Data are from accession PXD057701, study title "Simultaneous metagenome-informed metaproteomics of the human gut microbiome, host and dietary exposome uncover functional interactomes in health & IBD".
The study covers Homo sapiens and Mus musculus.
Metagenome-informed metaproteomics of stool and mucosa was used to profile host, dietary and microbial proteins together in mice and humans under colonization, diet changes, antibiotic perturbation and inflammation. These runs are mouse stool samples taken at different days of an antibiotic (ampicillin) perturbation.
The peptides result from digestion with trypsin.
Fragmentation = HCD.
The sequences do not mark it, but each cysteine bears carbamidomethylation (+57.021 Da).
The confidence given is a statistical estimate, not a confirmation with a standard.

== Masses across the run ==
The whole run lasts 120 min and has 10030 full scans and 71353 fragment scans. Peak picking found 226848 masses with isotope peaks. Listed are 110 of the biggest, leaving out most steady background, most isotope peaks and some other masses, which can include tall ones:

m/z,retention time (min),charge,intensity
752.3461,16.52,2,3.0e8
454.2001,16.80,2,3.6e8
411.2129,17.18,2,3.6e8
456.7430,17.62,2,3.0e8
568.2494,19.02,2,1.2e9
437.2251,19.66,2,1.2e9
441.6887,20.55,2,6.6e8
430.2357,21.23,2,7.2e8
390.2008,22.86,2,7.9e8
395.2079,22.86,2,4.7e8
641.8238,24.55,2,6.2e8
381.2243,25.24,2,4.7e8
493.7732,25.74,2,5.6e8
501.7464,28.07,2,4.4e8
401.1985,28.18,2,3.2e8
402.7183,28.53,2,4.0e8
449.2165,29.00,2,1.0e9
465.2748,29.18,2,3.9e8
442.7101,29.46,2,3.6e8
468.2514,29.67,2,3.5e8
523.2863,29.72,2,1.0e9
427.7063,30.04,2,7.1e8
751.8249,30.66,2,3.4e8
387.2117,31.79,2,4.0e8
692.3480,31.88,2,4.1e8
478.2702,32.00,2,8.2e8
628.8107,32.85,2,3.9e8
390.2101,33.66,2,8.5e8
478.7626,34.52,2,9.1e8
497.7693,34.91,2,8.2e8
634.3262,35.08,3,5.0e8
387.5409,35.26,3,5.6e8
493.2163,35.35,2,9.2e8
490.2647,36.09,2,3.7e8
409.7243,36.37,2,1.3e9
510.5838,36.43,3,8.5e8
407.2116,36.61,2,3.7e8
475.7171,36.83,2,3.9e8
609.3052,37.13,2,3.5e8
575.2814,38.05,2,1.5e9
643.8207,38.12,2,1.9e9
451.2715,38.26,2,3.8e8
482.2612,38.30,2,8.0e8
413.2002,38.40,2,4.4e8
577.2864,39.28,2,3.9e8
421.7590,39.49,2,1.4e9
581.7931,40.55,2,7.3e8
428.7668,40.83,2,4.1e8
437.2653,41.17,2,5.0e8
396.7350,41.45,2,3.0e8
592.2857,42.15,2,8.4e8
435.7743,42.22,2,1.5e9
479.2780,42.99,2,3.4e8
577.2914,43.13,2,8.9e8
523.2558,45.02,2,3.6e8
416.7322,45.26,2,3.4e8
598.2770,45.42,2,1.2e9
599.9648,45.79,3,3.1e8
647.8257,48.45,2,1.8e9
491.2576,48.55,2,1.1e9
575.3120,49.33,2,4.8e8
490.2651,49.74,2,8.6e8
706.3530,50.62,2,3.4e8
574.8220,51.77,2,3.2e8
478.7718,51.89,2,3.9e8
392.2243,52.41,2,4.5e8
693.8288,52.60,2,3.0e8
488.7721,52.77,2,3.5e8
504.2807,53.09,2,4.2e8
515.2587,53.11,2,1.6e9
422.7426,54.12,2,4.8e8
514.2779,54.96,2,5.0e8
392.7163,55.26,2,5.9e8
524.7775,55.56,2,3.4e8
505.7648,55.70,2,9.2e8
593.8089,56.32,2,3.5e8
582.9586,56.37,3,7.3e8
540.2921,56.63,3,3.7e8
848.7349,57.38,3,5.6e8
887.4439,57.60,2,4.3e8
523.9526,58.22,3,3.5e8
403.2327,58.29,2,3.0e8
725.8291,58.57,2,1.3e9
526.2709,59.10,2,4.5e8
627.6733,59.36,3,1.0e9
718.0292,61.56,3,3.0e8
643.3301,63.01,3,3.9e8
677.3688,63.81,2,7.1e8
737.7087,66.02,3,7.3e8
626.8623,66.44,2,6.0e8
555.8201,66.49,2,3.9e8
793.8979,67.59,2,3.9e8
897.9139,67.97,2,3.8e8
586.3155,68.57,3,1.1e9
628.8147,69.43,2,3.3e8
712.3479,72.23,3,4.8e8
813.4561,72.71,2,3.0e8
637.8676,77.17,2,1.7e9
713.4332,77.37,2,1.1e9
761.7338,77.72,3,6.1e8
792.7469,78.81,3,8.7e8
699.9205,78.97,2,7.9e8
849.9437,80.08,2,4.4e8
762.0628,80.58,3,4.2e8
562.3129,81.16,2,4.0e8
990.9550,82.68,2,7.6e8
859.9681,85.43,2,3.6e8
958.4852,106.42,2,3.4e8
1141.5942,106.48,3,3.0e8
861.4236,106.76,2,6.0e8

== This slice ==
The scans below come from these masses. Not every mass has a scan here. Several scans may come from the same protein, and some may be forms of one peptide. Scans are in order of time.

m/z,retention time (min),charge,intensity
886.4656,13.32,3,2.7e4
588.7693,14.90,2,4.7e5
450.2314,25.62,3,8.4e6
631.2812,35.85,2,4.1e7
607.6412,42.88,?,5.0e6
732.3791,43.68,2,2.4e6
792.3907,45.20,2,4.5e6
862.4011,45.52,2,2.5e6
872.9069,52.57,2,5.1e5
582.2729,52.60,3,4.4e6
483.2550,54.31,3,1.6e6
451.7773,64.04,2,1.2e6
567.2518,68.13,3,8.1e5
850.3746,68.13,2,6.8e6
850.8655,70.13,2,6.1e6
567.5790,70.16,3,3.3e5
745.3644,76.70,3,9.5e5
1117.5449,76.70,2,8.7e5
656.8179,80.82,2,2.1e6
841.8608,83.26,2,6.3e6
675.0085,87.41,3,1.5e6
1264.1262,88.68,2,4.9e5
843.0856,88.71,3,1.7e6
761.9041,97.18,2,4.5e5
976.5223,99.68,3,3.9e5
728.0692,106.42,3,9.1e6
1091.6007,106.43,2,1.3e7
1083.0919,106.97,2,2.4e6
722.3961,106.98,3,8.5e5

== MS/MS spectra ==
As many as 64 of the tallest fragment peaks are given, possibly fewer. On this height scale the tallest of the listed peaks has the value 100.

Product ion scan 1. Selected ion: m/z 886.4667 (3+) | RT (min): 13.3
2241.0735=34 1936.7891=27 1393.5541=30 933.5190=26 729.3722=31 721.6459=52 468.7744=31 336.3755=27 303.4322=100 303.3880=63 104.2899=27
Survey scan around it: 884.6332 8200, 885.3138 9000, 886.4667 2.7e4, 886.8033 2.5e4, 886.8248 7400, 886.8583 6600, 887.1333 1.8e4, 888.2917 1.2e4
Explained peaks: [(729.37, "b13(2+)")]
Best hit: SISNKELSDLIEQLQKNADQVER
Conf.: 0.50
Protein: Periplakin (Ppl, Q9R269, Mus musculus), if the peptide is right

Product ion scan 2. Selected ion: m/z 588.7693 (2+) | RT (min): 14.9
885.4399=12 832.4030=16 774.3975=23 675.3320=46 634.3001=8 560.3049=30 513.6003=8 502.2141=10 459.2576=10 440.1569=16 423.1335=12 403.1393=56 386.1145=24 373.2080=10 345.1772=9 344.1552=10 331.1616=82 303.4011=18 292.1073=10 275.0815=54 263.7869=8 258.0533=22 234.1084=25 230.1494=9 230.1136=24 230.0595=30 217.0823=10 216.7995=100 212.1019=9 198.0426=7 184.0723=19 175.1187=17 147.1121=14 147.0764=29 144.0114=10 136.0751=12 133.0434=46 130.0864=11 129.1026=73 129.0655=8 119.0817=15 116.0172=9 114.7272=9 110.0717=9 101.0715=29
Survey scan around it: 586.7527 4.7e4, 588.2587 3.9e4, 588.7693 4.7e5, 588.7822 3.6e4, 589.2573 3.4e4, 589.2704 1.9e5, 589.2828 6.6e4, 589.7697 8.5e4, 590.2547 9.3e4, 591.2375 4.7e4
Explained peaks: [(147.08, "y1"), (234.11, "y2"), (331.16, "y3"), (459.26, "y4"), (560.30, "y5"), (675.33, "y6"), (774.40, "y7"), (275.08, "b2"), (403.14, "b3"), (502.21, "b4"), (129.07, "y1-H2O"), (217.08, "y2-NH3"), (885.44, "y8-NH3"), (258.05, "b2-NH3"), (386.11, "b3-NH3"), (133.04, "a1"), (230.15, "TK internal"), (345.18, "DTK internal"), (101.07, "imm. Q")]
Best hit: CNQVDTKPSQ
Conf.: 0.99
Protein: UPAR/Ly6 domain-containing protein (1810065E05Rik, Q9D8K1, Mus musculus)

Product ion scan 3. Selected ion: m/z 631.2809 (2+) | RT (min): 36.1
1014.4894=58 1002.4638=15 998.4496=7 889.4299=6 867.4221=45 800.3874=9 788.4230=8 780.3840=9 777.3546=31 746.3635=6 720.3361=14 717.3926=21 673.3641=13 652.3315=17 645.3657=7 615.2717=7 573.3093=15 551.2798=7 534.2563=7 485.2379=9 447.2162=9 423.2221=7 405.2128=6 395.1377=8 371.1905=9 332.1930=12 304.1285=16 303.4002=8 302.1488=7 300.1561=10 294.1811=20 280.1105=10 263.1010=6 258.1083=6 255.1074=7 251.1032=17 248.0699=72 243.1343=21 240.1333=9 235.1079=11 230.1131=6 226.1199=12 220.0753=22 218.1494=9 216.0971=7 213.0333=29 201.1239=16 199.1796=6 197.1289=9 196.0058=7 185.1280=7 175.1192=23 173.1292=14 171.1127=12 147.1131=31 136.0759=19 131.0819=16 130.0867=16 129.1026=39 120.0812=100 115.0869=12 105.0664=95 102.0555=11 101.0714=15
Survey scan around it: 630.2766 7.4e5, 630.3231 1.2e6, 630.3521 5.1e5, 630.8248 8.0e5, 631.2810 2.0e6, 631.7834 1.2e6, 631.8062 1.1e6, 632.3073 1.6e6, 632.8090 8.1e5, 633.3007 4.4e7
Explained peaks: [(147.11, "y1"), (294.18, "y2"), (423.22, "y3"), (551.28, "y4"), (652.33, "y5"), (780.38, "y6"), (867.42, "y7"), (1014.49, "y8"), (248.07, "b2"), (395.14, "b3"), (129.10, "y1-H2O"), (130.09, "y1-NH3"), (405.21, "y3-H2O"), (534.26, "y4-NH3"), (220.08, "a2"), (101.07, "imm. Q"), (102.06, "imm. E"), (120.08, "imm. F")]
Best hit: SCFSQTQEFK
Conf.: 0.99
Protein: UPAR/Ly6 domain-containing protein (1810065E05Rik, Q9D8K1, Mus musculus)

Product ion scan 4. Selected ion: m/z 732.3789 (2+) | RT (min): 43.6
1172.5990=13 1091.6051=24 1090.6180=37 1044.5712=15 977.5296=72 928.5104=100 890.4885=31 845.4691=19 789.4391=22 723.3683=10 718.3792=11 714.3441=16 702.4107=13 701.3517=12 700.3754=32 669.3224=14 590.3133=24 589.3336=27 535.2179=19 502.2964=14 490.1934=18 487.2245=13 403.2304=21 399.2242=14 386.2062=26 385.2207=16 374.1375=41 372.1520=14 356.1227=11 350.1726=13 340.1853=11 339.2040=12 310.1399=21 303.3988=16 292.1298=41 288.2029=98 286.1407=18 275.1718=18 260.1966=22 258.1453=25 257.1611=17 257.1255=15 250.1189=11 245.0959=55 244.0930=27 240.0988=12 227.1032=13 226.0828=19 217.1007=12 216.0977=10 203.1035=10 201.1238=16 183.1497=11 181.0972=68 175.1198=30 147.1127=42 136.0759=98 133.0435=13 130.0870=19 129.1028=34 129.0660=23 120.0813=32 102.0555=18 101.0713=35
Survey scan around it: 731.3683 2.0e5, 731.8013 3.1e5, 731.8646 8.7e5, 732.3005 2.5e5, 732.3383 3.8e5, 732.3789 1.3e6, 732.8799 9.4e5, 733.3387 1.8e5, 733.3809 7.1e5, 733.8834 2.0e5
Explained peaks: [(147.11, "y1"), (275.17, "y2"), (403.23, "y3"), (502.30, "y4"), (589.33, "y5"), (702.41, "y6"), (789.44, "y7"), (890.49, "y8"), (977.53, "y9"), (1090.62, "y10"), (245.10, "b2"), (374.14, "b3"), (487.22, "b4"), (129.10, "y1-H2O"), (130.09, "y1-NH3"), (257.16, "y2-H2O"), (258.15, "y2-NH3"), (385.22, "y3-H2O"), (386.21, "y3-NH3"), (181.10, "b2-CH4SO"), (310.14, "b3-CH4SO"), (356.12, "b3-H2O"), (217.10, "a2"), (700.38, "parent-CH4SO(2+)"), (723.37, "parent-H2O(2+)"), (340.19, "PEL internal"), (101.07, "imm. Q"), (102.06, "imm. E")]
Best hit: M(ox)PELSTSLSVQQK
Conf.: 0.99
Protein: UPAR/Ly6 domain-containing protein (1810065E05Rik, Q9D8K1, Mus musculus)

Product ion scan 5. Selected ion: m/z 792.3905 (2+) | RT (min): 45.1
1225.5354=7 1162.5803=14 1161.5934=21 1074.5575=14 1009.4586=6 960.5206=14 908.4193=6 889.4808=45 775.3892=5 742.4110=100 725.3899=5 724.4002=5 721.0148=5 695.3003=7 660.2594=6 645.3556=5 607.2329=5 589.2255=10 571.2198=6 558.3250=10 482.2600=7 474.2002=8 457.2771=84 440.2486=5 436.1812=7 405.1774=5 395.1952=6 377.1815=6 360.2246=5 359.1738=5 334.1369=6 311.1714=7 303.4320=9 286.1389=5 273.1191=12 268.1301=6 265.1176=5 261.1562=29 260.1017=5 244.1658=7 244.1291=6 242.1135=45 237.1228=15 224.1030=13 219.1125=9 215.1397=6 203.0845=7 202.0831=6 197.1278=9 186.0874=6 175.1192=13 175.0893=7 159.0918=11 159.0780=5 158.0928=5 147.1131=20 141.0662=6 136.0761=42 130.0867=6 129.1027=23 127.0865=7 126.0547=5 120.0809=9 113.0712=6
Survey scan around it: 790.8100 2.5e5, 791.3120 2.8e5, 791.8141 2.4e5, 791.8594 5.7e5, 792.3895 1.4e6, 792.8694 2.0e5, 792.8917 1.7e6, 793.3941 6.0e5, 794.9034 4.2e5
Explained peaks: [(147.11, "y1"), (261.16, "y2"), (360.22, "y3"), (457.28, "y4"), (558.33, "y5"), (645.36, "y6"), (742.41, "y7"), (889.48, "y8"), (960.52, "y9"), (1074.56, "y10"), (1161.59, "y11"), (159.08, "b2"), (695.30, "b7"), (129.10, "y1-H2O"), (130.09, "y1-NH3"), (244.13, "y2-NH3"), (440.25, "y4-NH3"), (724.40, "y7-H2O"), (725.39, "y7-NH3"), (141.07, "b2-H2O"), (242.11, "b3-H2O"), (405.18, "b4-H2O"), (607.23, "b6-NH3"), (158.09, "NA-CO internal"), (186.09, "NA internal"), (197.13, "PV internal"), (202.08, "SN internal"), (219.11, "AF internal"), (237.12, "TY-CO internal"), (265.12, "TY internal"), (268.13, "PST-H2O internal"), (273.12, "SNA internal"), (286.14, "PST internal"), (311.17, "PVN internal"), (436.18, "YSNA internal"), (482.26, "PSTPV internal"), (120.08, "imm. F"), (136.08, "imm. Y")]
Best hit: ASTYSNAFPSTPVNK
Conf.: 0.99
Protein: Sucrase-isomaltase, intestinal (Mgam, A0A571BF69, Mus musculus)

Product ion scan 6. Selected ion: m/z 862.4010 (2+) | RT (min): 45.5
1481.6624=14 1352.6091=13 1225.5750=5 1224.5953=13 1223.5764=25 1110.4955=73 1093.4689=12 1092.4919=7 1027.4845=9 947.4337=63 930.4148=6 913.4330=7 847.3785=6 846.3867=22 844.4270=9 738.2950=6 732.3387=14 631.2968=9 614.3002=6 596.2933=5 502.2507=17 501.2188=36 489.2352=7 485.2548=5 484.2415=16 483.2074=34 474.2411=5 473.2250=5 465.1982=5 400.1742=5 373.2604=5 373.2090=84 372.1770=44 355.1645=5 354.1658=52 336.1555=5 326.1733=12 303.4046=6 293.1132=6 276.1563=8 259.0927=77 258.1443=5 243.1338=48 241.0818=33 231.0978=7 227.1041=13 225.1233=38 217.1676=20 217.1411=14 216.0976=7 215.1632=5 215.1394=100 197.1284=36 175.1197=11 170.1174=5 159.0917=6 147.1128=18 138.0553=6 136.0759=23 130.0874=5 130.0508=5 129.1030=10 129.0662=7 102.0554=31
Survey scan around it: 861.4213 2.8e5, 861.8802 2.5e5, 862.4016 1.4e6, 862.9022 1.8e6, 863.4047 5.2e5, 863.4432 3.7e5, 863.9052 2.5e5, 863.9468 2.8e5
Explained peaks: [(147.11, "y1"), (276.16, "y2"), (373.21, "y3"), (502.25, "y4"), (631.30, "y5"), (732.34, "y6"), (846.39, "y7"), (947.43, "y8"), (1110.50, "y9"), (1223.58, "y10"), (1352.61, "y11"), (1481.66, "y12"), (243.13, "b2"), (372.18, "b3"), (501.22, "b4"), (614.30, "b5"), (129.10, "y1-H2O"), (130.09, "y1-NH3"), (258.14, "y2-H2O"), (484.24, "y4-H2O"), (930.41, "y8-NH3"), (1092.49, "y9-H2O"), (1093.47, "y9-NH3"), (225.12, "b2-H2O"), (354.17, "b3-H2O"), (483.21, "b4-H2O"), (596.29, "b5-H2O"), (102.06, "a1"), (215.14, "a2"), (473.23, "a4"), (216.10, "TN internal"), (227.10, "EP internal"), (231.10, "TE internal"), (241.08, "EE-H2O internal"), (259.09, "EE internal"), (136.08, "imm. Y")]
Best hit: EIEELYTNTEEPEK
Conf.: 0.99
Protein: Sucrase-isomaltase, intestinal (Mgam, A0A571BF69, Mus musculus)

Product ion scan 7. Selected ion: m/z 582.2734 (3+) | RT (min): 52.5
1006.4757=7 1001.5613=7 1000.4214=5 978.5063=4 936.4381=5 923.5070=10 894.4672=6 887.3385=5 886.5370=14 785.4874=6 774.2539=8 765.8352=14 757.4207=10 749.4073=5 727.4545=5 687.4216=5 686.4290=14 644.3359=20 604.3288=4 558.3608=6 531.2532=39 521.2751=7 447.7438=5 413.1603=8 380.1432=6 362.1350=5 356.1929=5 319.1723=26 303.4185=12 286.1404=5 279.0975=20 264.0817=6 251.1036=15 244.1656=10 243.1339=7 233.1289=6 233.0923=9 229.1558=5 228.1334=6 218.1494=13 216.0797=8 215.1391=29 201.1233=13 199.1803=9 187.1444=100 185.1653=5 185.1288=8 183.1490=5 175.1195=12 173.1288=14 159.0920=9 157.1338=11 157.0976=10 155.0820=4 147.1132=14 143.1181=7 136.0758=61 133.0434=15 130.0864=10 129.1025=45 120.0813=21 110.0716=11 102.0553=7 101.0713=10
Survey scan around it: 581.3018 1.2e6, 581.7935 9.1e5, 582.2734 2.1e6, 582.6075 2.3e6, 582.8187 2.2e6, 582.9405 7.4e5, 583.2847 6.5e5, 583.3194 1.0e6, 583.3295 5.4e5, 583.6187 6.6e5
Explained peaks: [(175.12, "y1"), (319.17, "y3"), (531.25, "y5"), (644.34, "y6"), (757.42, "y7"), (447.74, "y8(2+)"), (765.84, "y13(2+)"), (215.14, "b2"), (187.14, "a2"), (102.06, "imm. E"), (110.07, "imm. H"), (133.04, "imm. C(cam)")]
Best hit: TLCMESEHILPDGSR
Conf.: 0.99
Protein: Sucrase-isomaltase, intestinal (Mgam, A0A571BF69, Mus musculus)

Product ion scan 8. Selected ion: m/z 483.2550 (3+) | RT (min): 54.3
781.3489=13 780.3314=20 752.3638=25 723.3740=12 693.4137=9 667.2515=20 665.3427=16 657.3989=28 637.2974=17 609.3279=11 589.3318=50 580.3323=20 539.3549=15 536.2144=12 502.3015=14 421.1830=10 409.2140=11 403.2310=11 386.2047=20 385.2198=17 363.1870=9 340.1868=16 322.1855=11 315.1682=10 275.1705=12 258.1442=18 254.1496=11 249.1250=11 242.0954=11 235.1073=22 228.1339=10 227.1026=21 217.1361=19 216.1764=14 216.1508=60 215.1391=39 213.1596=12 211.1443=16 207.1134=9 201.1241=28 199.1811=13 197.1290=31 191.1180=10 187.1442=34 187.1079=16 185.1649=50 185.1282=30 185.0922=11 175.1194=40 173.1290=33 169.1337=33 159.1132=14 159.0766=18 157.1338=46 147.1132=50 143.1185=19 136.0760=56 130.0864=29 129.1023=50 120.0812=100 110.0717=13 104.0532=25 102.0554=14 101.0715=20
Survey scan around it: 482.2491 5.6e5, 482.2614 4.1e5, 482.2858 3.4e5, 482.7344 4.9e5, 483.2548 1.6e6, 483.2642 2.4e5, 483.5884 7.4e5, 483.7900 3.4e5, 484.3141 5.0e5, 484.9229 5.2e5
Compared with scan 4, this peptide measures about 16.00 Da lighter. The peaks in common include that scan's y1, y2, y3, y4 and y5.
Explained peaks: [(147.11, "y1"), (275.17, "y2"), (403.23, "y3"), (502.30, "y4"), (589.33, "y5"), (129.10, "y1-H2O"), (130.09, "y1-NH3"), (258.14, "y2-NH3"), (385.22, "y3-H2O"), (386.20, "y3-NH3"), (101.07, "imm. Q"), (102.06, "imm. E"), (104.05, "imm. M")]
Best hit: MPELSTSLSVQQK
Conf.: 0.90
Protein: UPAR/Ly6 domain-containing protein (1810065E05Rik, Q9D8K1, Mus musculus)

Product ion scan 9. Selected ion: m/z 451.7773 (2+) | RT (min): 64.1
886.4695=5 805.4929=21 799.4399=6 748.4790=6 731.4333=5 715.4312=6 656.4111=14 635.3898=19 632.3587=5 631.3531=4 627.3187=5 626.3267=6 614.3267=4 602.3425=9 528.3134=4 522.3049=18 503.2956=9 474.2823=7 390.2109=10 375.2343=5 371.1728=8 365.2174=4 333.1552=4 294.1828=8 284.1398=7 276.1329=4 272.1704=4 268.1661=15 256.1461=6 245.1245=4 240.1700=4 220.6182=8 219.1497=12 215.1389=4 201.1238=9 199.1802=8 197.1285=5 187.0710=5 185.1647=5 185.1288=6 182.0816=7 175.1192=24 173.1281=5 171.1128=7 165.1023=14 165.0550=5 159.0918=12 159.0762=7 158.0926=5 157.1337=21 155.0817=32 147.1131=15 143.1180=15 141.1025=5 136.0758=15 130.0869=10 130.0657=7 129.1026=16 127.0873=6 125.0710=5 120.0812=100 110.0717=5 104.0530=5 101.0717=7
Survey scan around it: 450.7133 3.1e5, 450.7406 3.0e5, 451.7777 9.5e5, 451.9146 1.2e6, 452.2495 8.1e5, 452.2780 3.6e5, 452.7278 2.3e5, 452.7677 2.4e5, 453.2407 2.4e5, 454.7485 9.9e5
Explained peaks: [(175.12, "y1"), (375.23, "y3"), (522.30, "y4"), (635.39, "y5"), (748.48, "y6"), (805.49, "y7"), (155.08, "b2"), (268.17, "b3"), (528.31, "b5"), (158.09, "y1-NH3"), (245.12, "y2-NH3"), (127.09, "a2"), (240.17, "a3"), (143.12, "GI-CO internal"), (171.11, "GI internal"), (173.13, "IS-CO internal"), (201.12, "IS internal"), (120.08, "imm. F")]
Best hit: PGIIFISR
Conf.: 0.99
Protein: C-C motif chemokine 6 (Ccl6, P27784, Mus musculus)

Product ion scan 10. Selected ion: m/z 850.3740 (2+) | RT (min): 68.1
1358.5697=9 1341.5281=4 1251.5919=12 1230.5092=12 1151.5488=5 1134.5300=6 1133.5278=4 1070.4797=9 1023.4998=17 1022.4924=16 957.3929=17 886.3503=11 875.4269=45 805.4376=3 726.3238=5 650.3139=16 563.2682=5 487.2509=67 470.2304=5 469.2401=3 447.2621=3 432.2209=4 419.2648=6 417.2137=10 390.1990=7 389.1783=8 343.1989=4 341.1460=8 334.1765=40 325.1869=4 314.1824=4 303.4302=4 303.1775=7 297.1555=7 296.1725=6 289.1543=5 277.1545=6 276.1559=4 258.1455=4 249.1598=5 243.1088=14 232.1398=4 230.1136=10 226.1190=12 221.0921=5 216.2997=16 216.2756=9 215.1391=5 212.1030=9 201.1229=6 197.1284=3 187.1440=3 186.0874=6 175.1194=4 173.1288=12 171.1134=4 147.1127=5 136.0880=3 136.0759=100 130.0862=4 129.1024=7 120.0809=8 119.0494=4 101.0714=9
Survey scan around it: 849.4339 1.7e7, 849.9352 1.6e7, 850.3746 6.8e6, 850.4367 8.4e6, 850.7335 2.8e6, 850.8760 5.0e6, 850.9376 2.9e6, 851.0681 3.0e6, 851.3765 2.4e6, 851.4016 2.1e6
Explained peaks: [(175.12, "y1"), (232.14, "y2"), (303.18, "y3"), (432.22, "y4"), (726.32, "y6"), (886.35, "y7"), (957.39, "y8"), (1070.48, "y9"), (1230.51, "y10"), (1358.57, "y11"), (186.09, "b2"), (243.11, "b3"), (1341.53, "y11-NH3"), (101.07, "imm. Q"), (136.08, "imm. Y")]
Best hit: ANGVQCLACYMEAGR
Conf.: 0.99
Protein: UPAR/Ly6 domain-containing protein (1810065E05Rik, Q9D8K1, Mus musculus)

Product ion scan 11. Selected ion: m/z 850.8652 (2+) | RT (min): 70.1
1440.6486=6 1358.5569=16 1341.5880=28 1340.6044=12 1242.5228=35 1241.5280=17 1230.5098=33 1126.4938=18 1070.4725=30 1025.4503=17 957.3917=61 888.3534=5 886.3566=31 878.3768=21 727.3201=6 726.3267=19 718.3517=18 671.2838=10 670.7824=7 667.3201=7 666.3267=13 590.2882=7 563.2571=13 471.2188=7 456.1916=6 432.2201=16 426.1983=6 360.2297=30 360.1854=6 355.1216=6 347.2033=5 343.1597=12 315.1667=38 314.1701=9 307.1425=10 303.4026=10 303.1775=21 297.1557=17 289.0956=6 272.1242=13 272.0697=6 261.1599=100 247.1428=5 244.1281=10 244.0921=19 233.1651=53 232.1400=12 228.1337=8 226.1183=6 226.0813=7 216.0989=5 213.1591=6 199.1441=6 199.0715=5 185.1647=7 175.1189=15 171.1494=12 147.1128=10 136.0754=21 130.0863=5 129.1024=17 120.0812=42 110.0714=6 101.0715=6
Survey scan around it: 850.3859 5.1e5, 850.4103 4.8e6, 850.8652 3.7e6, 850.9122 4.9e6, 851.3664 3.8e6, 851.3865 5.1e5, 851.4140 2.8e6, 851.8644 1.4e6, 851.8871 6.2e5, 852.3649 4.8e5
Compared with scan 10, the neutral mass is about 0.98 Da heavier. Shared peaks include that scan's y3, y4, y6, y7, y8, y9, y10 and y11. Moved by the same mass: scan 10's b3 to 244.09.
Explained peaks: [(175.12, "y1"), (232.14, "y2"), (303.18, "y3"), (432.22, "y4"), (563.26, "y5"), (726.33, "y6"), (886.36, "y7"), (957.39, "y8"), (1070.47, "y9"), (1230.51, "y10"), (1358.56, "y11"), (244.09, "b3"), (343.16, "b4"), (471.22, "b5"), (670.78, "y11-H2O(2+)"), (226.08, "b3-H2O"), (216.10, "a3"), (315.17, "a4"), (272.12, "N(deam)GV internal"), (101.07, "imm. Q"), (136.08, "imm. Y"), (671.28, "y11-H2O(2+)+i")]
Best hit: AN(deam)GVQCLACYMEAGR
Conf.: 0.98
Protein: UPAR/Ly6 domain-containing protein (1810065E05Rik, Q9D8K1, Mus musculus)

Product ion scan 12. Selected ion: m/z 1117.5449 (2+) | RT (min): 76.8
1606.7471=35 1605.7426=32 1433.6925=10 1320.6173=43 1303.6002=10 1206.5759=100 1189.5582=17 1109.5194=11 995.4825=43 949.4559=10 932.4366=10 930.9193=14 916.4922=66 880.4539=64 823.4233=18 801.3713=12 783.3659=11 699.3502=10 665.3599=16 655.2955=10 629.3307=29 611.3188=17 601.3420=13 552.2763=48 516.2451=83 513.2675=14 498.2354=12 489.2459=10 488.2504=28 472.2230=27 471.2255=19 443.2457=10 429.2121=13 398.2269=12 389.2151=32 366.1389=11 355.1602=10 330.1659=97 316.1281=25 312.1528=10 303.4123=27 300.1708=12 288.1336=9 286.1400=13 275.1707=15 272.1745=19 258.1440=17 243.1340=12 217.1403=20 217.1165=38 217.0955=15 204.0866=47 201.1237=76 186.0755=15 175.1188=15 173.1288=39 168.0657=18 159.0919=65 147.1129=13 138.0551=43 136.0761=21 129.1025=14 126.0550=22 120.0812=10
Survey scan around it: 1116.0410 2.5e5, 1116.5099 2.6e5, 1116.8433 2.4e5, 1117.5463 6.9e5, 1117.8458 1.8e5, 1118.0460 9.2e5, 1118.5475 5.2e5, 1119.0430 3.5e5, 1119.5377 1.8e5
Explained peaks: [(147.11, "y1"), (275.17, "y2"), (389.22, "y3"), (552.28, "y4"), (665.36, "y5"), (823.42, "y7"), (880.45, "y8"), (995.48, "y9"), (1109.52, "y10"), (1206.58, "y11"), (1320.62, "y12"), (1433.69, "y13"), (1605.74, "y15"), (201.12, "b2"), (330.17, "b3"), (516.25, "b4"), (629.33, "b5"), (801.37, "b7"), (129.10, "y1-H2O"), (258.14, "y2-NH3"), (1189.56, "y11-NH3"), (1303.60, "y12-NH3"), (312.15, "b3-H2O"), (498.24, "b4-H2O"), (611.32, "b5-H2O"), (783.37, "b7-H2O"), (173.13, "a2"), (488.25, "a4"), (243.13, "LE internal"), (272.17, "WI-CO internal"), (286.14, "IGD internal"), (288.13, "EW-CO internal"), (300.17, "WI internal"), (316.13, "EW internal"), (429.21, "LEW internal"), (136.08, "imm. Y"), (159.09, "imm. W"), (1606.75, "y15+i")]
Best hit: SLEWIGDINPNN(deam)GGTIYNQK
Conf.: 0.90
Lower-ranked matches: SLEWIGDINPN(deam)NGGTIYNQK - 0.05
Positional isomers that this scan does not fully resolve.
Protein: Immunoglobulin heavy variable V1-18 (Ighv1-18, A0A0A6YXN4, Mus musculus)

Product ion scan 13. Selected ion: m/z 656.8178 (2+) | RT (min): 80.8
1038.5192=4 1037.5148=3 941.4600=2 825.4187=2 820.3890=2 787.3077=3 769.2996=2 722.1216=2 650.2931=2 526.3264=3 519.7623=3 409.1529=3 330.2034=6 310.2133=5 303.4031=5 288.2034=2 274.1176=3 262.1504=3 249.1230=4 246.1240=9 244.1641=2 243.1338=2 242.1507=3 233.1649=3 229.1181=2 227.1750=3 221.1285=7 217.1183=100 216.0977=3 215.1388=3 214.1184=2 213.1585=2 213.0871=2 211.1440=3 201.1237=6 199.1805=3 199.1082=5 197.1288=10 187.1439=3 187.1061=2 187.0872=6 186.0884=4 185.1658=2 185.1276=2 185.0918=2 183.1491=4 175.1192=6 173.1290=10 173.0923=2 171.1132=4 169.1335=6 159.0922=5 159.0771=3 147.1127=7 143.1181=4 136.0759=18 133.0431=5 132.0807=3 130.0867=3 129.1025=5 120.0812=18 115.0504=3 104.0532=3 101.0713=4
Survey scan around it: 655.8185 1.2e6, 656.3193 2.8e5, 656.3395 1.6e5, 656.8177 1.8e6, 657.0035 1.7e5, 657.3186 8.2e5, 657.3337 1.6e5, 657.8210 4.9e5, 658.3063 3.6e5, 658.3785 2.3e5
Explained peaks: [(217.12, "y2"), (330.20, "y3"), (526.33, "y5"), (249.12, "b2"), (409.15, "b3"), (787.31, "b7"), (199.11, "y2-H2O"), (769.30, "b7-H2O"), (221.13, "a2"), (169.13, "PV-CO internal"), (183.15, "LP-CO internal"), (185.17, "VL-CO internal"), (197.13, "PV internal"), (211.14, "LP internal"), (213.16, "VL internal"), (310.21, "PVL internal"), (120.08, "imm. F"), (133.04, "imm. C(cam)")]
Best hit: TFCSSGFPVLPT
Conf.: 0.70
Protein: UPAR/Ly6 domain-containing protein (1810065E05Rik, Q9D8K1, Mus musculus), if the peptide is right

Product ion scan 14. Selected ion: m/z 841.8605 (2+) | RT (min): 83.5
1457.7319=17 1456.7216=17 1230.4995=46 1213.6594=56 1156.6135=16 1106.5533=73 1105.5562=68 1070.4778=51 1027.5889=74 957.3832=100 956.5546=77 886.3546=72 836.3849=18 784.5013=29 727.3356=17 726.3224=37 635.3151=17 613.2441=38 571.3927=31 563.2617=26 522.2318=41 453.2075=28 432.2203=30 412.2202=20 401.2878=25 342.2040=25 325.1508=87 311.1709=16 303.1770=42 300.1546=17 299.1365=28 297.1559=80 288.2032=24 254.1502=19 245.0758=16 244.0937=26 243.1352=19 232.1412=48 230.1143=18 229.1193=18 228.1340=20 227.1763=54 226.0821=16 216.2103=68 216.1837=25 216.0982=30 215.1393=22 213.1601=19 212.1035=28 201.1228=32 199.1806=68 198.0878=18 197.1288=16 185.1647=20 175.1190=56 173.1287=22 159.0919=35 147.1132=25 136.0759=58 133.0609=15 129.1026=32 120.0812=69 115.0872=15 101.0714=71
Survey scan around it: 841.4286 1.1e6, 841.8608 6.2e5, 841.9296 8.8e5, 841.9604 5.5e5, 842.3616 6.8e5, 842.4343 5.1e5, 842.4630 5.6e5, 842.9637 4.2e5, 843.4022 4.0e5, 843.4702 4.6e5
Against scan 10, this peptide measures about 17.03 Da lighter. Recurring here: scan 10's y1, y2, y3, y4, y7, y9 and y10. Moved by the same mass: scan 10's b3 to 226.08.
Explained peaks: [(175.12, "y1"), (232.14, "y2"), (303.18, "y3"), (432.22, "y4"), (563.26, "y5"), (886.35, "y7"), (1070.48, "y9"), (1230.50, "y10"), (226.08, "b3"), (325.15, "b4"), (453.21, "b5"), (613.24, "b6"), (726.32, "b7"), (957.38, "b9"), (198.09, "a3"), (297.16, "a4"), (101.07, "imm. Q"), (136.08, "imm. Y")]
Best hit: AN(-nh3)GVQCLACYMEAGR
Conf.: 0.70
Protein: UPAR/Ly6 domain-containing protein (1810065E05Rik, Q9D8K1, Mus musculus), if the peptide is right

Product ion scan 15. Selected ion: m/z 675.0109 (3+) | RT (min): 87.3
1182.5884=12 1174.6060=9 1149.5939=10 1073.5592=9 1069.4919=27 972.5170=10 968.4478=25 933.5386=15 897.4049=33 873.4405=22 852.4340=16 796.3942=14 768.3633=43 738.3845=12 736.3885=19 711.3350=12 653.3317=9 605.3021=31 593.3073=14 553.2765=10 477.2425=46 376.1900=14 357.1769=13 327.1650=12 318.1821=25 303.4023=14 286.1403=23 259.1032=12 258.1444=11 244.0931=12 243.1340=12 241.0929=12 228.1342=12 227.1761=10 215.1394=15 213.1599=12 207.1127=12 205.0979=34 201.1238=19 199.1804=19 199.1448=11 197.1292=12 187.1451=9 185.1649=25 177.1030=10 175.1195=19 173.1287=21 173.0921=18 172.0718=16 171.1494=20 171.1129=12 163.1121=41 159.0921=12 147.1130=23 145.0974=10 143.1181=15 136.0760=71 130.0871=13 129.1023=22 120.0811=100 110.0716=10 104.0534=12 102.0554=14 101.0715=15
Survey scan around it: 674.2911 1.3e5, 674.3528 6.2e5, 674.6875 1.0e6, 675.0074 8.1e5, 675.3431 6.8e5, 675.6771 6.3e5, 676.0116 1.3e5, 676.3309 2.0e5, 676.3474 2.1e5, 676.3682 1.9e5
Explained peaks: [(175.12, "y1"), (376.19, "y3"), (477.24, "y4"), (605.30, "y5"), (768.36, "y6"), (897.40, "y7"), (968.45, "y8"), (1069.49, "y9"), (1182.59, "y10"), (172.07, "b2"), (259.10, "b3"), (241.09, "b3-H2O"), (711.34, "b7-NH3"), (357.18, "IEN internal"), (101.07, "imm. Q"), (102.06, "imm. E"), (136.08, "imm. Y")]
Best hit: GNSIENILLTAEYQTSNR
Conf.: 0.99
Protein: Sucrase-isomaltase, intestinal (Mgam, A0A571BF69, Mus musculus)

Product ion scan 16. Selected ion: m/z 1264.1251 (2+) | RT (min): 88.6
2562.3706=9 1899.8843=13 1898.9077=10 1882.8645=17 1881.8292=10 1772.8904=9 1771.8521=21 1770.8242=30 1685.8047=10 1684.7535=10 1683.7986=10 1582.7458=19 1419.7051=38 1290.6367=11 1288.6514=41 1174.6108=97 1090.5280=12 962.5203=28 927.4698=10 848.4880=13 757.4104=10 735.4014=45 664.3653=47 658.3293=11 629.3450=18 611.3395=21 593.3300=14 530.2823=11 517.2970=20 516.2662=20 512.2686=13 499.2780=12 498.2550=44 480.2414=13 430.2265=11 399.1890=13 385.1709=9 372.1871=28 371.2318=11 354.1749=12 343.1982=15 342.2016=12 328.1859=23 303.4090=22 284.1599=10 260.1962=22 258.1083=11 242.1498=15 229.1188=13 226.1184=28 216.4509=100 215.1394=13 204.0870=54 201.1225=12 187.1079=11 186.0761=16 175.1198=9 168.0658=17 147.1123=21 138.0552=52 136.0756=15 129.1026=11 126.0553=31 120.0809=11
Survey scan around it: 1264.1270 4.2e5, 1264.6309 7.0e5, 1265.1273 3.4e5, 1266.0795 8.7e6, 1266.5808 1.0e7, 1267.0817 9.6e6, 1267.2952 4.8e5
Explained peaks: [(147.11, "y1"), (260.20, "y2"), (517.30, "y4"), (664.37, "y5"), (735.40, "y6"), (848.49, "y7"), (962.52, "y8"), (1174.61, "y10"), (1288.65, "y11"), (1419.71, "y12"), (1582.75, "y13"), (1683.80, "y14"), (1770.82, "y15"), (1898.91, "y16"), (229.12, "b2"), (328.19, "b3"), (516.27, "b5"), (629.35, "b6"), (757.41, "b7"), (129.10, "y1-H2O"), (371.23, "y3-H2O"), (499.28, "y4-H2O"), (498.26, "b5-H2O"), (611.34, "b6-H2O"), (927.47, "b9-H2O"), (1090.53, "b10-H2O"), (201.12, "a2"), (187.11, "VS internal"), (215.14, "TL internal"), (242.15, "LQ internal"), (258.11, "QE internal"), (343.20, "TLQ internal"), (430.23, "STLQ internal"), (120.08, "imm. F"), (136.08, "imm. Y")]
Best hit: LDVSTLQSTYMNPDNLAFQEIK
Conf.: 0.99
Protein: Sucrase-isomaltase, intestinal (Mgam, A0A571BF69, Mus musculus)

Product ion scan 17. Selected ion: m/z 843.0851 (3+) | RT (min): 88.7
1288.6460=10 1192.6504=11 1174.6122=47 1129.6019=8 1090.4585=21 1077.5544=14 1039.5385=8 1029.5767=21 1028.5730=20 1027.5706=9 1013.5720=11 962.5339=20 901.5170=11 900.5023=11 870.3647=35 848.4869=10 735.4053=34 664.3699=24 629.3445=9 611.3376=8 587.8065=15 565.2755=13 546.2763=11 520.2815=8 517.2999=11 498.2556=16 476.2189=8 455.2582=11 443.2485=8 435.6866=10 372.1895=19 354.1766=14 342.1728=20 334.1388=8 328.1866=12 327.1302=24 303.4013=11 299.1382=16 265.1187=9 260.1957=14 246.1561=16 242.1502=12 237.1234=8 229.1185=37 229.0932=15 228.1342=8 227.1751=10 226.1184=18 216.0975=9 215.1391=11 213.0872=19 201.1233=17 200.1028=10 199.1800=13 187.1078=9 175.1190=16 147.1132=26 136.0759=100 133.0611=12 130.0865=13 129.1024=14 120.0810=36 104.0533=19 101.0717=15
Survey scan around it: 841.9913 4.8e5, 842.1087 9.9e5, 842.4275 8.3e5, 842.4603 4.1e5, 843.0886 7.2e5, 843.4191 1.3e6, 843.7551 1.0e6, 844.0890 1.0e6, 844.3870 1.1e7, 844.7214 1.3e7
Same neutral mass as scan 16, in a different charge state and at about the same time. Shared peaks include that scan's y2, y4, y5, y6, y7, y8, y10 and y11.
Explained peaks: [(147.11, "y1"), (260.20, "y2"), (517.30, "y4"), (664.37, "y5"), (735.41, "y6"), (848.49, "y7"), (962.53, "y8"), (1077.55, "y9"), (1174.61, "y10"), (587.81, "y10(2+)"), (1288.65, "y11"), (229.12, "b2"), (328.19, "b3"), (629.34, "b6"), (129.10, "y1-H2O"), (130.09, "y1-NH3"), (498.26, "b5-H2O"), (611.34, "b6-H2O"), (201.12, "a2"), (187.11, "VS internal"), (213.09, "PD internal"), (215.14, "TL internal"), (216.10, "QS internal"), (228.13, "NL internal"), (237.12, "TY-CO internal"), (242.15, "LQ internal"), (265.12, "TY internal"), (327.13, "NPD internal"), (101.07, "imm. Q"), (104.05, "imm. M"), (120.08, "imm. F"), (136.08, "imm. Y")]
Best hit: LDVSTLQSTYMNPDNLAFQEIK
Conf.: 0.99
Protein: Sucrase-isomaltase, intestinal (Mgam, A0A571BF69, Mus musculus)

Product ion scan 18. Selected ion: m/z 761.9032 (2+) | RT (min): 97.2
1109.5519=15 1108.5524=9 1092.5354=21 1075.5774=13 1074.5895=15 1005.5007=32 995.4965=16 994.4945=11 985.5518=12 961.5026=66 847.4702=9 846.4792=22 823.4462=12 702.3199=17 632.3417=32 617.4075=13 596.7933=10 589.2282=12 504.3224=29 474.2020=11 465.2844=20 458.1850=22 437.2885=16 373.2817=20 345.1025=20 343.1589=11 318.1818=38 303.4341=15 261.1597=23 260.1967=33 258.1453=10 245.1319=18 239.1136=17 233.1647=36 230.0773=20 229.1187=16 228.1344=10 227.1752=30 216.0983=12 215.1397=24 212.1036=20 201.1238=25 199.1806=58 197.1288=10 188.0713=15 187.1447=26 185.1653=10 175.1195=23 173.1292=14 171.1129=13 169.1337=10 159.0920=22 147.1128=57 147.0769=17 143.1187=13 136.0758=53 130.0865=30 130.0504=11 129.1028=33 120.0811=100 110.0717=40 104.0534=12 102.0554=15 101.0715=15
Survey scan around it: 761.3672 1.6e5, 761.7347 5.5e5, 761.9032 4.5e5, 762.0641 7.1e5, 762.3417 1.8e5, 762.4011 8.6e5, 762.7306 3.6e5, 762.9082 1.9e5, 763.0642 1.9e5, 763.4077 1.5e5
Explained peaks: [(147.11, "y1"), (632.34, "y5"), (1005.50, "y8"), (1092.54, "y9"), (261.16, "b2"), (318.18, "b3"), (129.10, "y1-H2O"), (130.09, "y1-NH3"), (233.16, "a2"), (258.15, "GLS internal"), (102.06, "imm. E"), (120.08, "imm. F"), (159.09, "imm. W")]
Best hit: LFGLSPFEPWTTK
Conf.: 0.80
Protein: NADH dehydrogenase [ubiquinone] 1 alpha subcomplex subunit 9, mitochondrial (Ndufa9, Q9DC69, Mus musculus), if the peptide is right
Further peaks fit a co-eluting peptide: IITHPNFNGNTLDNDIMLIK [z=3] - b2 227.18, y2 260.20, y3 373.28, b4 465.28, y4 504.32, y5 617.41, b7 823.45, y7 846.48, y8 961.50, y9 1074.59, b10 1108.55

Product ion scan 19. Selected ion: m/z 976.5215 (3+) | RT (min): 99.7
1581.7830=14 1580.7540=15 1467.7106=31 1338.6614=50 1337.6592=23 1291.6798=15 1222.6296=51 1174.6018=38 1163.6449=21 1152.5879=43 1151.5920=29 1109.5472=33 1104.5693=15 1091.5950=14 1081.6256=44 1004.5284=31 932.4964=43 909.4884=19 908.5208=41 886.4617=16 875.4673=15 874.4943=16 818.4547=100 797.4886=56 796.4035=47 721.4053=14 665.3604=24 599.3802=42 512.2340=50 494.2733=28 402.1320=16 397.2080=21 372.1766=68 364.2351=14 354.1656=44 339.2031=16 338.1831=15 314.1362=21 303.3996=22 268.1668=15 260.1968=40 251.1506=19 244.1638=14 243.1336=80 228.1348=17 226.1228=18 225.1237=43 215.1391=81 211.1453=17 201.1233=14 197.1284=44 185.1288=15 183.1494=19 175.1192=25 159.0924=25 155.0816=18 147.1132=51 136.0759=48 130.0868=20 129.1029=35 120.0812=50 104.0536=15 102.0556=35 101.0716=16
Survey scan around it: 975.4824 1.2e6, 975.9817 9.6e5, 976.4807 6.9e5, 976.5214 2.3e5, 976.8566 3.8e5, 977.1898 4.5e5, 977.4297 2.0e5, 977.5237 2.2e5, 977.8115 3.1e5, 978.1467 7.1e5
Explained peaks: [(147.11, "y1"), (260.20, "y2"), (599.38, "y5"), (797.49, "y7"), (1081.63, "y10"), (251.15, "b2"), (364.24, "b3"), (665.36, "b6"), (796.40, "b7"), (1109.55, "b10"), (1222.63, "b11"), (129.10, "y1-H2O"), (130.09, "y1-NH3"), (908.52, "y8-NH3"), (268.17, "LPG internal"), (314.14, "PTD internal"), (338.18, "HIS internal"), (397.21, "PGLE internal"), (512.23, "PGLED internal"), (101.07, "imm. Q"), (102.06, "imm. E"), (104.05, "imm. M")]
Best hit: IHISDVMPTDLPGLEDLGVQPTPLELK
Conf.: 0.90
Protein: NADH dehydrogenase [ubiquinone] 1 alpha subcomplex subunit 9, mitochondrial (Ndufa9, Q9DC69, Mus musculus)

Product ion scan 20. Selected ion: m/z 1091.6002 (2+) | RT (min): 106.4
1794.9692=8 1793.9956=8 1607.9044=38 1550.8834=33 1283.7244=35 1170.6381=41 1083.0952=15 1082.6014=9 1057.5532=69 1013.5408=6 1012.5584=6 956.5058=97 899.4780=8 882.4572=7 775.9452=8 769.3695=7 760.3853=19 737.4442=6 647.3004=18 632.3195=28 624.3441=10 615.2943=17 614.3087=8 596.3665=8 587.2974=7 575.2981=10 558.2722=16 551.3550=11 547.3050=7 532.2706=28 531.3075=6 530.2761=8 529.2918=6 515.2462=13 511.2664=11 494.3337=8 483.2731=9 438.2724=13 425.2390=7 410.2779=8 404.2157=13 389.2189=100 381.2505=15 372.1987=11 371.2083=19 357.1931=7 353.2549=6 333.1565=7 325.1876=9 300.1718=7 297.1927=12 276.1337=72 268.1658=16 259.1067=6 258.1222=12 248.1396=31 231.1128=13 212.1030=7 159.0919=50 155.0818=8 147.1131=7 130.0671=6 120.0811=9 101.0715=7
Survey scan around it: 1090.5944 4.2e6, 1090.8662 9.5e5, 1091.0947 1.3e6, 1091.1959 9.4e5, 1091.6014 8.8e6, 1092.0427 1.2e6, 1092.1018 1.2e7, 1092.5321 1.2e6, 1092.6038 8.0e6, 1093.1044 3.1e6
Explained peaks: [(147.11, "y1"), (404.22, "y4"), (532.27, "y5"), (647.30, "y6"), (760.39, "y7"), (956.51, "y9"), (1057.55, "y10"), (1170.64, "y11"), (1283.72, "y12"), (1550.88, "y15"), (775.95, "y15(2+)"), (1607.90, "y16"), (1794.00, "y17"), (276.13, "b2"), (389.22, "b3"), (575.30, "b4"), (632.32, "b5"), (899.48, "b8"), (1012.56, "b9"), (515.25, "y5-NH3"), (258.12, "b2-H2O"), (259.11, "b2-NH3"), (371.21, "b3-H2O"), (558.27, "b4-NH3"), (614.31, "b5-H2O"), (615.29, "b5-NH3"), (769.37, "b7-NH3"), (882.46, "b8-NH3"), (101.07, "a1"), (248.14, "a2"), (547.31, "a4"), (1082.60, "parent-H2O(2+)"), (1083.10, "parent-NH3(2+)"), (155.08, "GP internal"), (212.10, "GPG internal"), (268.17, "PGL internal"), (300.17, "LW internal"), (325.19, "GPGL internal"), (357.19, "LWG internal"), (381.25, "PGLL internal"), (425.24, "PVLD internal"), (494.33, "PGLLI internal"), (120.08, "imm. F"), (159.09, "imm. W")]
Best hit: QFLWGPGLLITPVLDQGAEK
Conf.: 0.99
Protein: Sucrase-isomaltase, intestinal (Mgam, A0A571BF69, Mus musculus)

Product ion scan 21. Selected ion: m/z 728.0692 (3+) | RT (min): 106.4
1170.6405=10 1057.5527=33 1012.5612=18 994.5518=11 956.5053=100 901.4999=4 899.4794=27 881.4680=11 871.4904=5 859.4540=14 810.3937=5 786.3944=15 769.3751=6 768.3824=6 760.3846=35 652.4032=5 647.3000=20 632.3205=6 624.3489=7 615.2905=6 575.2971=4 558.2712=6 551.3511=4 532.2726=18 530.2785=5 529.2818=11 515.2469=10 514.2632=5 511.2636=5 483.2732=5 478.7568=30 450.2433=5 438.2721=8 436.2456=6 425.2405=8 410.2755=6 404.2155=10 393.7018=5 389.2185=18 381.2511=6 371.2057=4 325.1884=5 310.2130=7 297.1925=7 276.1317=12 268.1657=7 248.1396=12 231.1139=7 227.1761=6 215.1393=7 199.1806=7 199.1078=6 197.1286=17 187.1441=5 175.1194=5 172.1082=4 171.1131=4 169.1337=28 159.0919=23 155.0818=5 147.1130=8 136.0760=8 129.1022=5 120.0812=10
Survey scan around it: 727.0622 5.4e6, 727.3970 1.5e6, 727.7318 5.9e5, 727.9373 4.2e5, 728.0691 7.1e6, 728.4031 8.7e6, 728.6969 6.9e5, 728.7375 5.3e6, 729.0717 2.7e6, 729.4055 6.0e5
The same neutral mass as scan 20, at another charge and at about the same time. Recurring here: scan 20's y1, y4, y5, y6, y7, y9, y10 and y11.
Explained peaks: [(147.11, "y1"), (404.22, "y4"), (532.27, "y5"), (647.30, "y6"), (760.38, "y7"), (859.45, "y8"), (956.51, "y9"), (478.76, "y9(2+)"), (1057.55, "y10"), (529.28, "y10(2+)"), (1170.64, "y11"), (276.13, "b2"), (389.22, "b3"), (575.30, "b4"), (632.32, "b5"), (786.39, "b7"), (899.48, "b8"), (1012.56, "b9"), (129.10, "y1-H2O"), (514.26, "y5-H2O"), (515.25, "y5-NH3"), (371.21, "b3-H2O"), (558.27, "b4-NH3"), (615.29, "b5-NH3"), (768.38, "b7-H2O"), (769.38, "b7-NH3"), (881.47, "b8-H2O"), (994.55, "b9-H2O"), (248.14, "a2"), (155.08, "GP internal"), (169.13, "PV-CO internal"), (171.11, "GL internal"), (187.14, "IT-CO internal"), (197.13, "PV internal"), (199.11, "TP internal"), (199.18, "LL-CO internal"), (215.14, "IT internal"), (227.18, "LL internal"), (268.17, "PGL internal"), (310.21, "PVL internal"), (325.19, "GPGL internal"), (381.25, "PGLL internal"), (425.24, "PVLD internal"), (120.08, "imm. F"), (159.09, "imm. W")]
Best hit: QFLWGPGLLITPVLDQGAEK
Conf.: 0.99
Protein: Sucrase-isomaltase, intestinal (Mgam, A0A571BF69, Mus musculus)

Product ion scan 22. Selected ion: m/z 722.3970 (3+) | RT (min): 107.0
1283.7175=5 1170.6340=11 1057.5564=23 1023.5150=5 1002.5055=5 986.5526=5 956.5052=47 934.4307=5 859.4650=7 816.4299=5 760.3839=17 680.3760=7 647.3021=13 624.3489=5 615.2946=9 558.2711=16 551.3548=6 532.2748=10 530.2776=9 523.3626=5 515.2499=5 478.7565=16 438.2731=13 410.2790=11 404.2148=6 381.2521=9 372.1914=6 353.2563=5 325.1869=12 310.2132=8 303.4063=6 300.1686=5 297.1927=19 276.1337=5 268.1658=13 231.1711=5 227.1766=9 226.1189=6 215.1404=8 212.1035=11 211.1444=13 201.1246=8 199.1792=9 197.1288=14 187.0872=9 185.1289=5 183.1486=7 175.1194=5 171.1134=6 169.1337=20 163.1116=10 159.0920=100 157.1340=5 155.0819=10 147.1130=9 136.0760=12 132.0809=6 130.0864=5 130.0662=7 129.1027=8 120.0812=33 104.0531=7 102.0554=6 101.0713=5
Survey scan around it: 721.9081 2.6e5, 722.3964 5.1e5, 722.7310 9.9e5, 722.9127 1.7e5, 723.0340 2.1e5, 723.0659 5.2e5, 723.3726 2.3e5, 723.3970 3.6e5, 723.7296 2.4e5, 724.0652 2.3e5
Compared with scan 21, this peptide measures about 17.02 Da lighter. Recurring here: that scan's y5, y6, y7, y8, y9, y9(2+), y10 and y11. Moved by the same mass: scan 21's b4 to 558.27, b5 to 615.29.
Explained peaks: [(147.11, "y1"), (404.21, "y4"), (532.27, "y5"), (647.30, "y6"), (760.38, "y7"), (859.47, "y8"), (956.51, "y9"), (478.76, "y9(2+)"), (1057.56, "y10"), (1170.63, "y11"), (1283.72, "y12"), (372.19, "b3"), (558.27, "b4"), (615.29, "b5"), (129.10, "y1-H2O"), (130.09, "y1-NH3"), (130.07, "y2-NH3(2+)"), (515.25, "y5-NH3"), (530.28, "a4"), (155.08, "GP internal"), (169.13, "PV-CO internal"), (171.11, "GL internal"), (197.13, "PV internal"), (199.18, "LL-CO internal"), (212.10, "GPG internal"), (215.14, "IT internal"), (227.18, "LL internal"), (268.17, "PGL internal"), (300.17, "LW internal"), (310.21, "PVL internal"), (325.19, "GPGL internal"), (381.25, "PGLL internal"), (101.07, "imm. Q"), (102.06, "imm. E"), (120.08, "imm. F"), (159.09, "imm. W")]
Best hit: (pyro)-QFLWGPGLLITPVLDQGAEK
Conf.: 0.99
Protein: Sucrase-isomaltase, intestinal (Mgam, A0A571BF69, Mus musculus)

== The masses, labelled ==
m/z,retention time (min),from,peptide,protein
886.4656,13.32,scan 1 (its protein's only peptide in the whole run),SISNKELSDLIEQLQKNADQVER (only a guess),"Ppl, if the peptide is right (rests on one peptide)"
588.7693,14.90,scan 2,CNQVDTKPSQ,UPAR/Ly6 domain-containing protein (Q9D8K1)
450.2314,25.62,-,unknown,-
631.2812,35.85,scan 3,SCFSQTQEFK,UPAR/Ly6 domain-containing protein (Q9D8K1)
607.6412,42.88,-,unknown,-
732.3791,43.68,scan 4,M(ox)PELSTSLSVQQK,UPAR/Ly6 domain-containing protein (Q9D8K1)
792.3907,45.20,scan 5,ASTYSNAFPSTPVNK,Mgam
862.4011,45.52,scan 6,EIEELYTNTEEPEK,Mgam
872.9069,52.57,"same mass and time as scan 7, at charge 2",TLCMESEHILPDGSR,Mgam
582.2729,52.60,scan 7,TLCMESEHILPDGSR,Mgam
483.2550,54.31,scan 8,MPELSTSLSVQQK,UPAR/Ly6 domain-containing protein (Q9D8K1)
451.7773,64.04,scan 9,PGIIFISR,Ccl6
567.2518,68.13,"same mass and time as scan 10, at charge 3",ANGVQCLACYMEAGR,UPAR/Ly6 domain-containing protein (Q9D8K1)
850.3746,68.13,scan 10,ANGVQCLACYMEAGR,UPAR/Ly6 domain-containing protein (Q9D8K1)
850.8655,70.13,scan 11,AN(deam)GVQCLACYMEAGR,UPAR/Ly6 domain-containing protein (Q9D8K1)
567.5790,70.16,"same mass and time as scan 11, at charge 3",AN(deam)GVQCLACYMEAGR,UPAR/Ly6 domain-containing protein (Q9D8K1)
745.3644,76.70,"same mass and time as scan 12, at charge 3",SLEWIGDINPNN(deam)GGTIYNQK (site uncertain),Ighv1-18
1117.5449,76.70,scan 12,SLEWIGDINPNN(deam)GGTIYNQK (site uncertain),Ighv1-18
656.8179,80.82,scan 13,TFCSSGFPVLPT (uncertain),"UPAR/Ly6 domain-containing protein (Q9D8K1), if the peptide is right"
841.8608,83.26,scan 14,AN(-nh3)GVQCLACYMEAGR (uncertain),"UPAR/Ly6 domain-containing protein (Q9D8K1), if the peptide is right"
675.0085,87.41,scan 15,GNSIENILLTAEYQTSNR,Mgam
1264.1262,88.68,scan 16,LDVSTLQSTYMNPDNLAFQEIK,Mgam
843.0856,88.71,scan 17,LDVSTLQSTYMNPDNLAFQEIK,Mgam
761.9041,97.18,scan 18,LFGLSPFEPWTTK (uncertain),"Ndufa9, if the peptide is right"
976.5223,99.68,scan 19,IHISDVMPTDLPGLEDLGVQPTPLELK,Ndufa9
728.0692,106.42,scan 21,QFLWGPGLLITPVLDQGAEK,Mgam
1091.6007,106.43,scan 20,QFLWGPGLLITPVLDQGAEK,Mgam
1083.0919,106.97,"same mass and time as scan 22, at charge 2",(pyro)-QFLWGPGLLITPVLDQGAEK,Mgam
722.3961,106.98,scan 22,(pyro)-QFLWGPGLLITPVLDQGAEK,Mgam

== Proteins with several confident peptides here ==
- Scans 2, 3, 4, 8, 10 and 11: 4 peptides of UPAR/Ly6 domain-containing protein (1810065E05Rik, Q9D8K1, Mus musculus). These scans cover residues 50-72, 106-115 and 120-134 of its 235 residues. Scans 13 and 14 may belong here too.
- Scans 5, 6, 7, 15, 16, 17, 20, 21 and 22: 6 peptides of Sucrase-isomaltase, intestinal (Mgam, A0A571BF69, Mus musculus). These scans cover residues 139-156, 731-750, 997-1011, 1435-1449, 2266-2279 and 2645-2666 of its 3616 residues.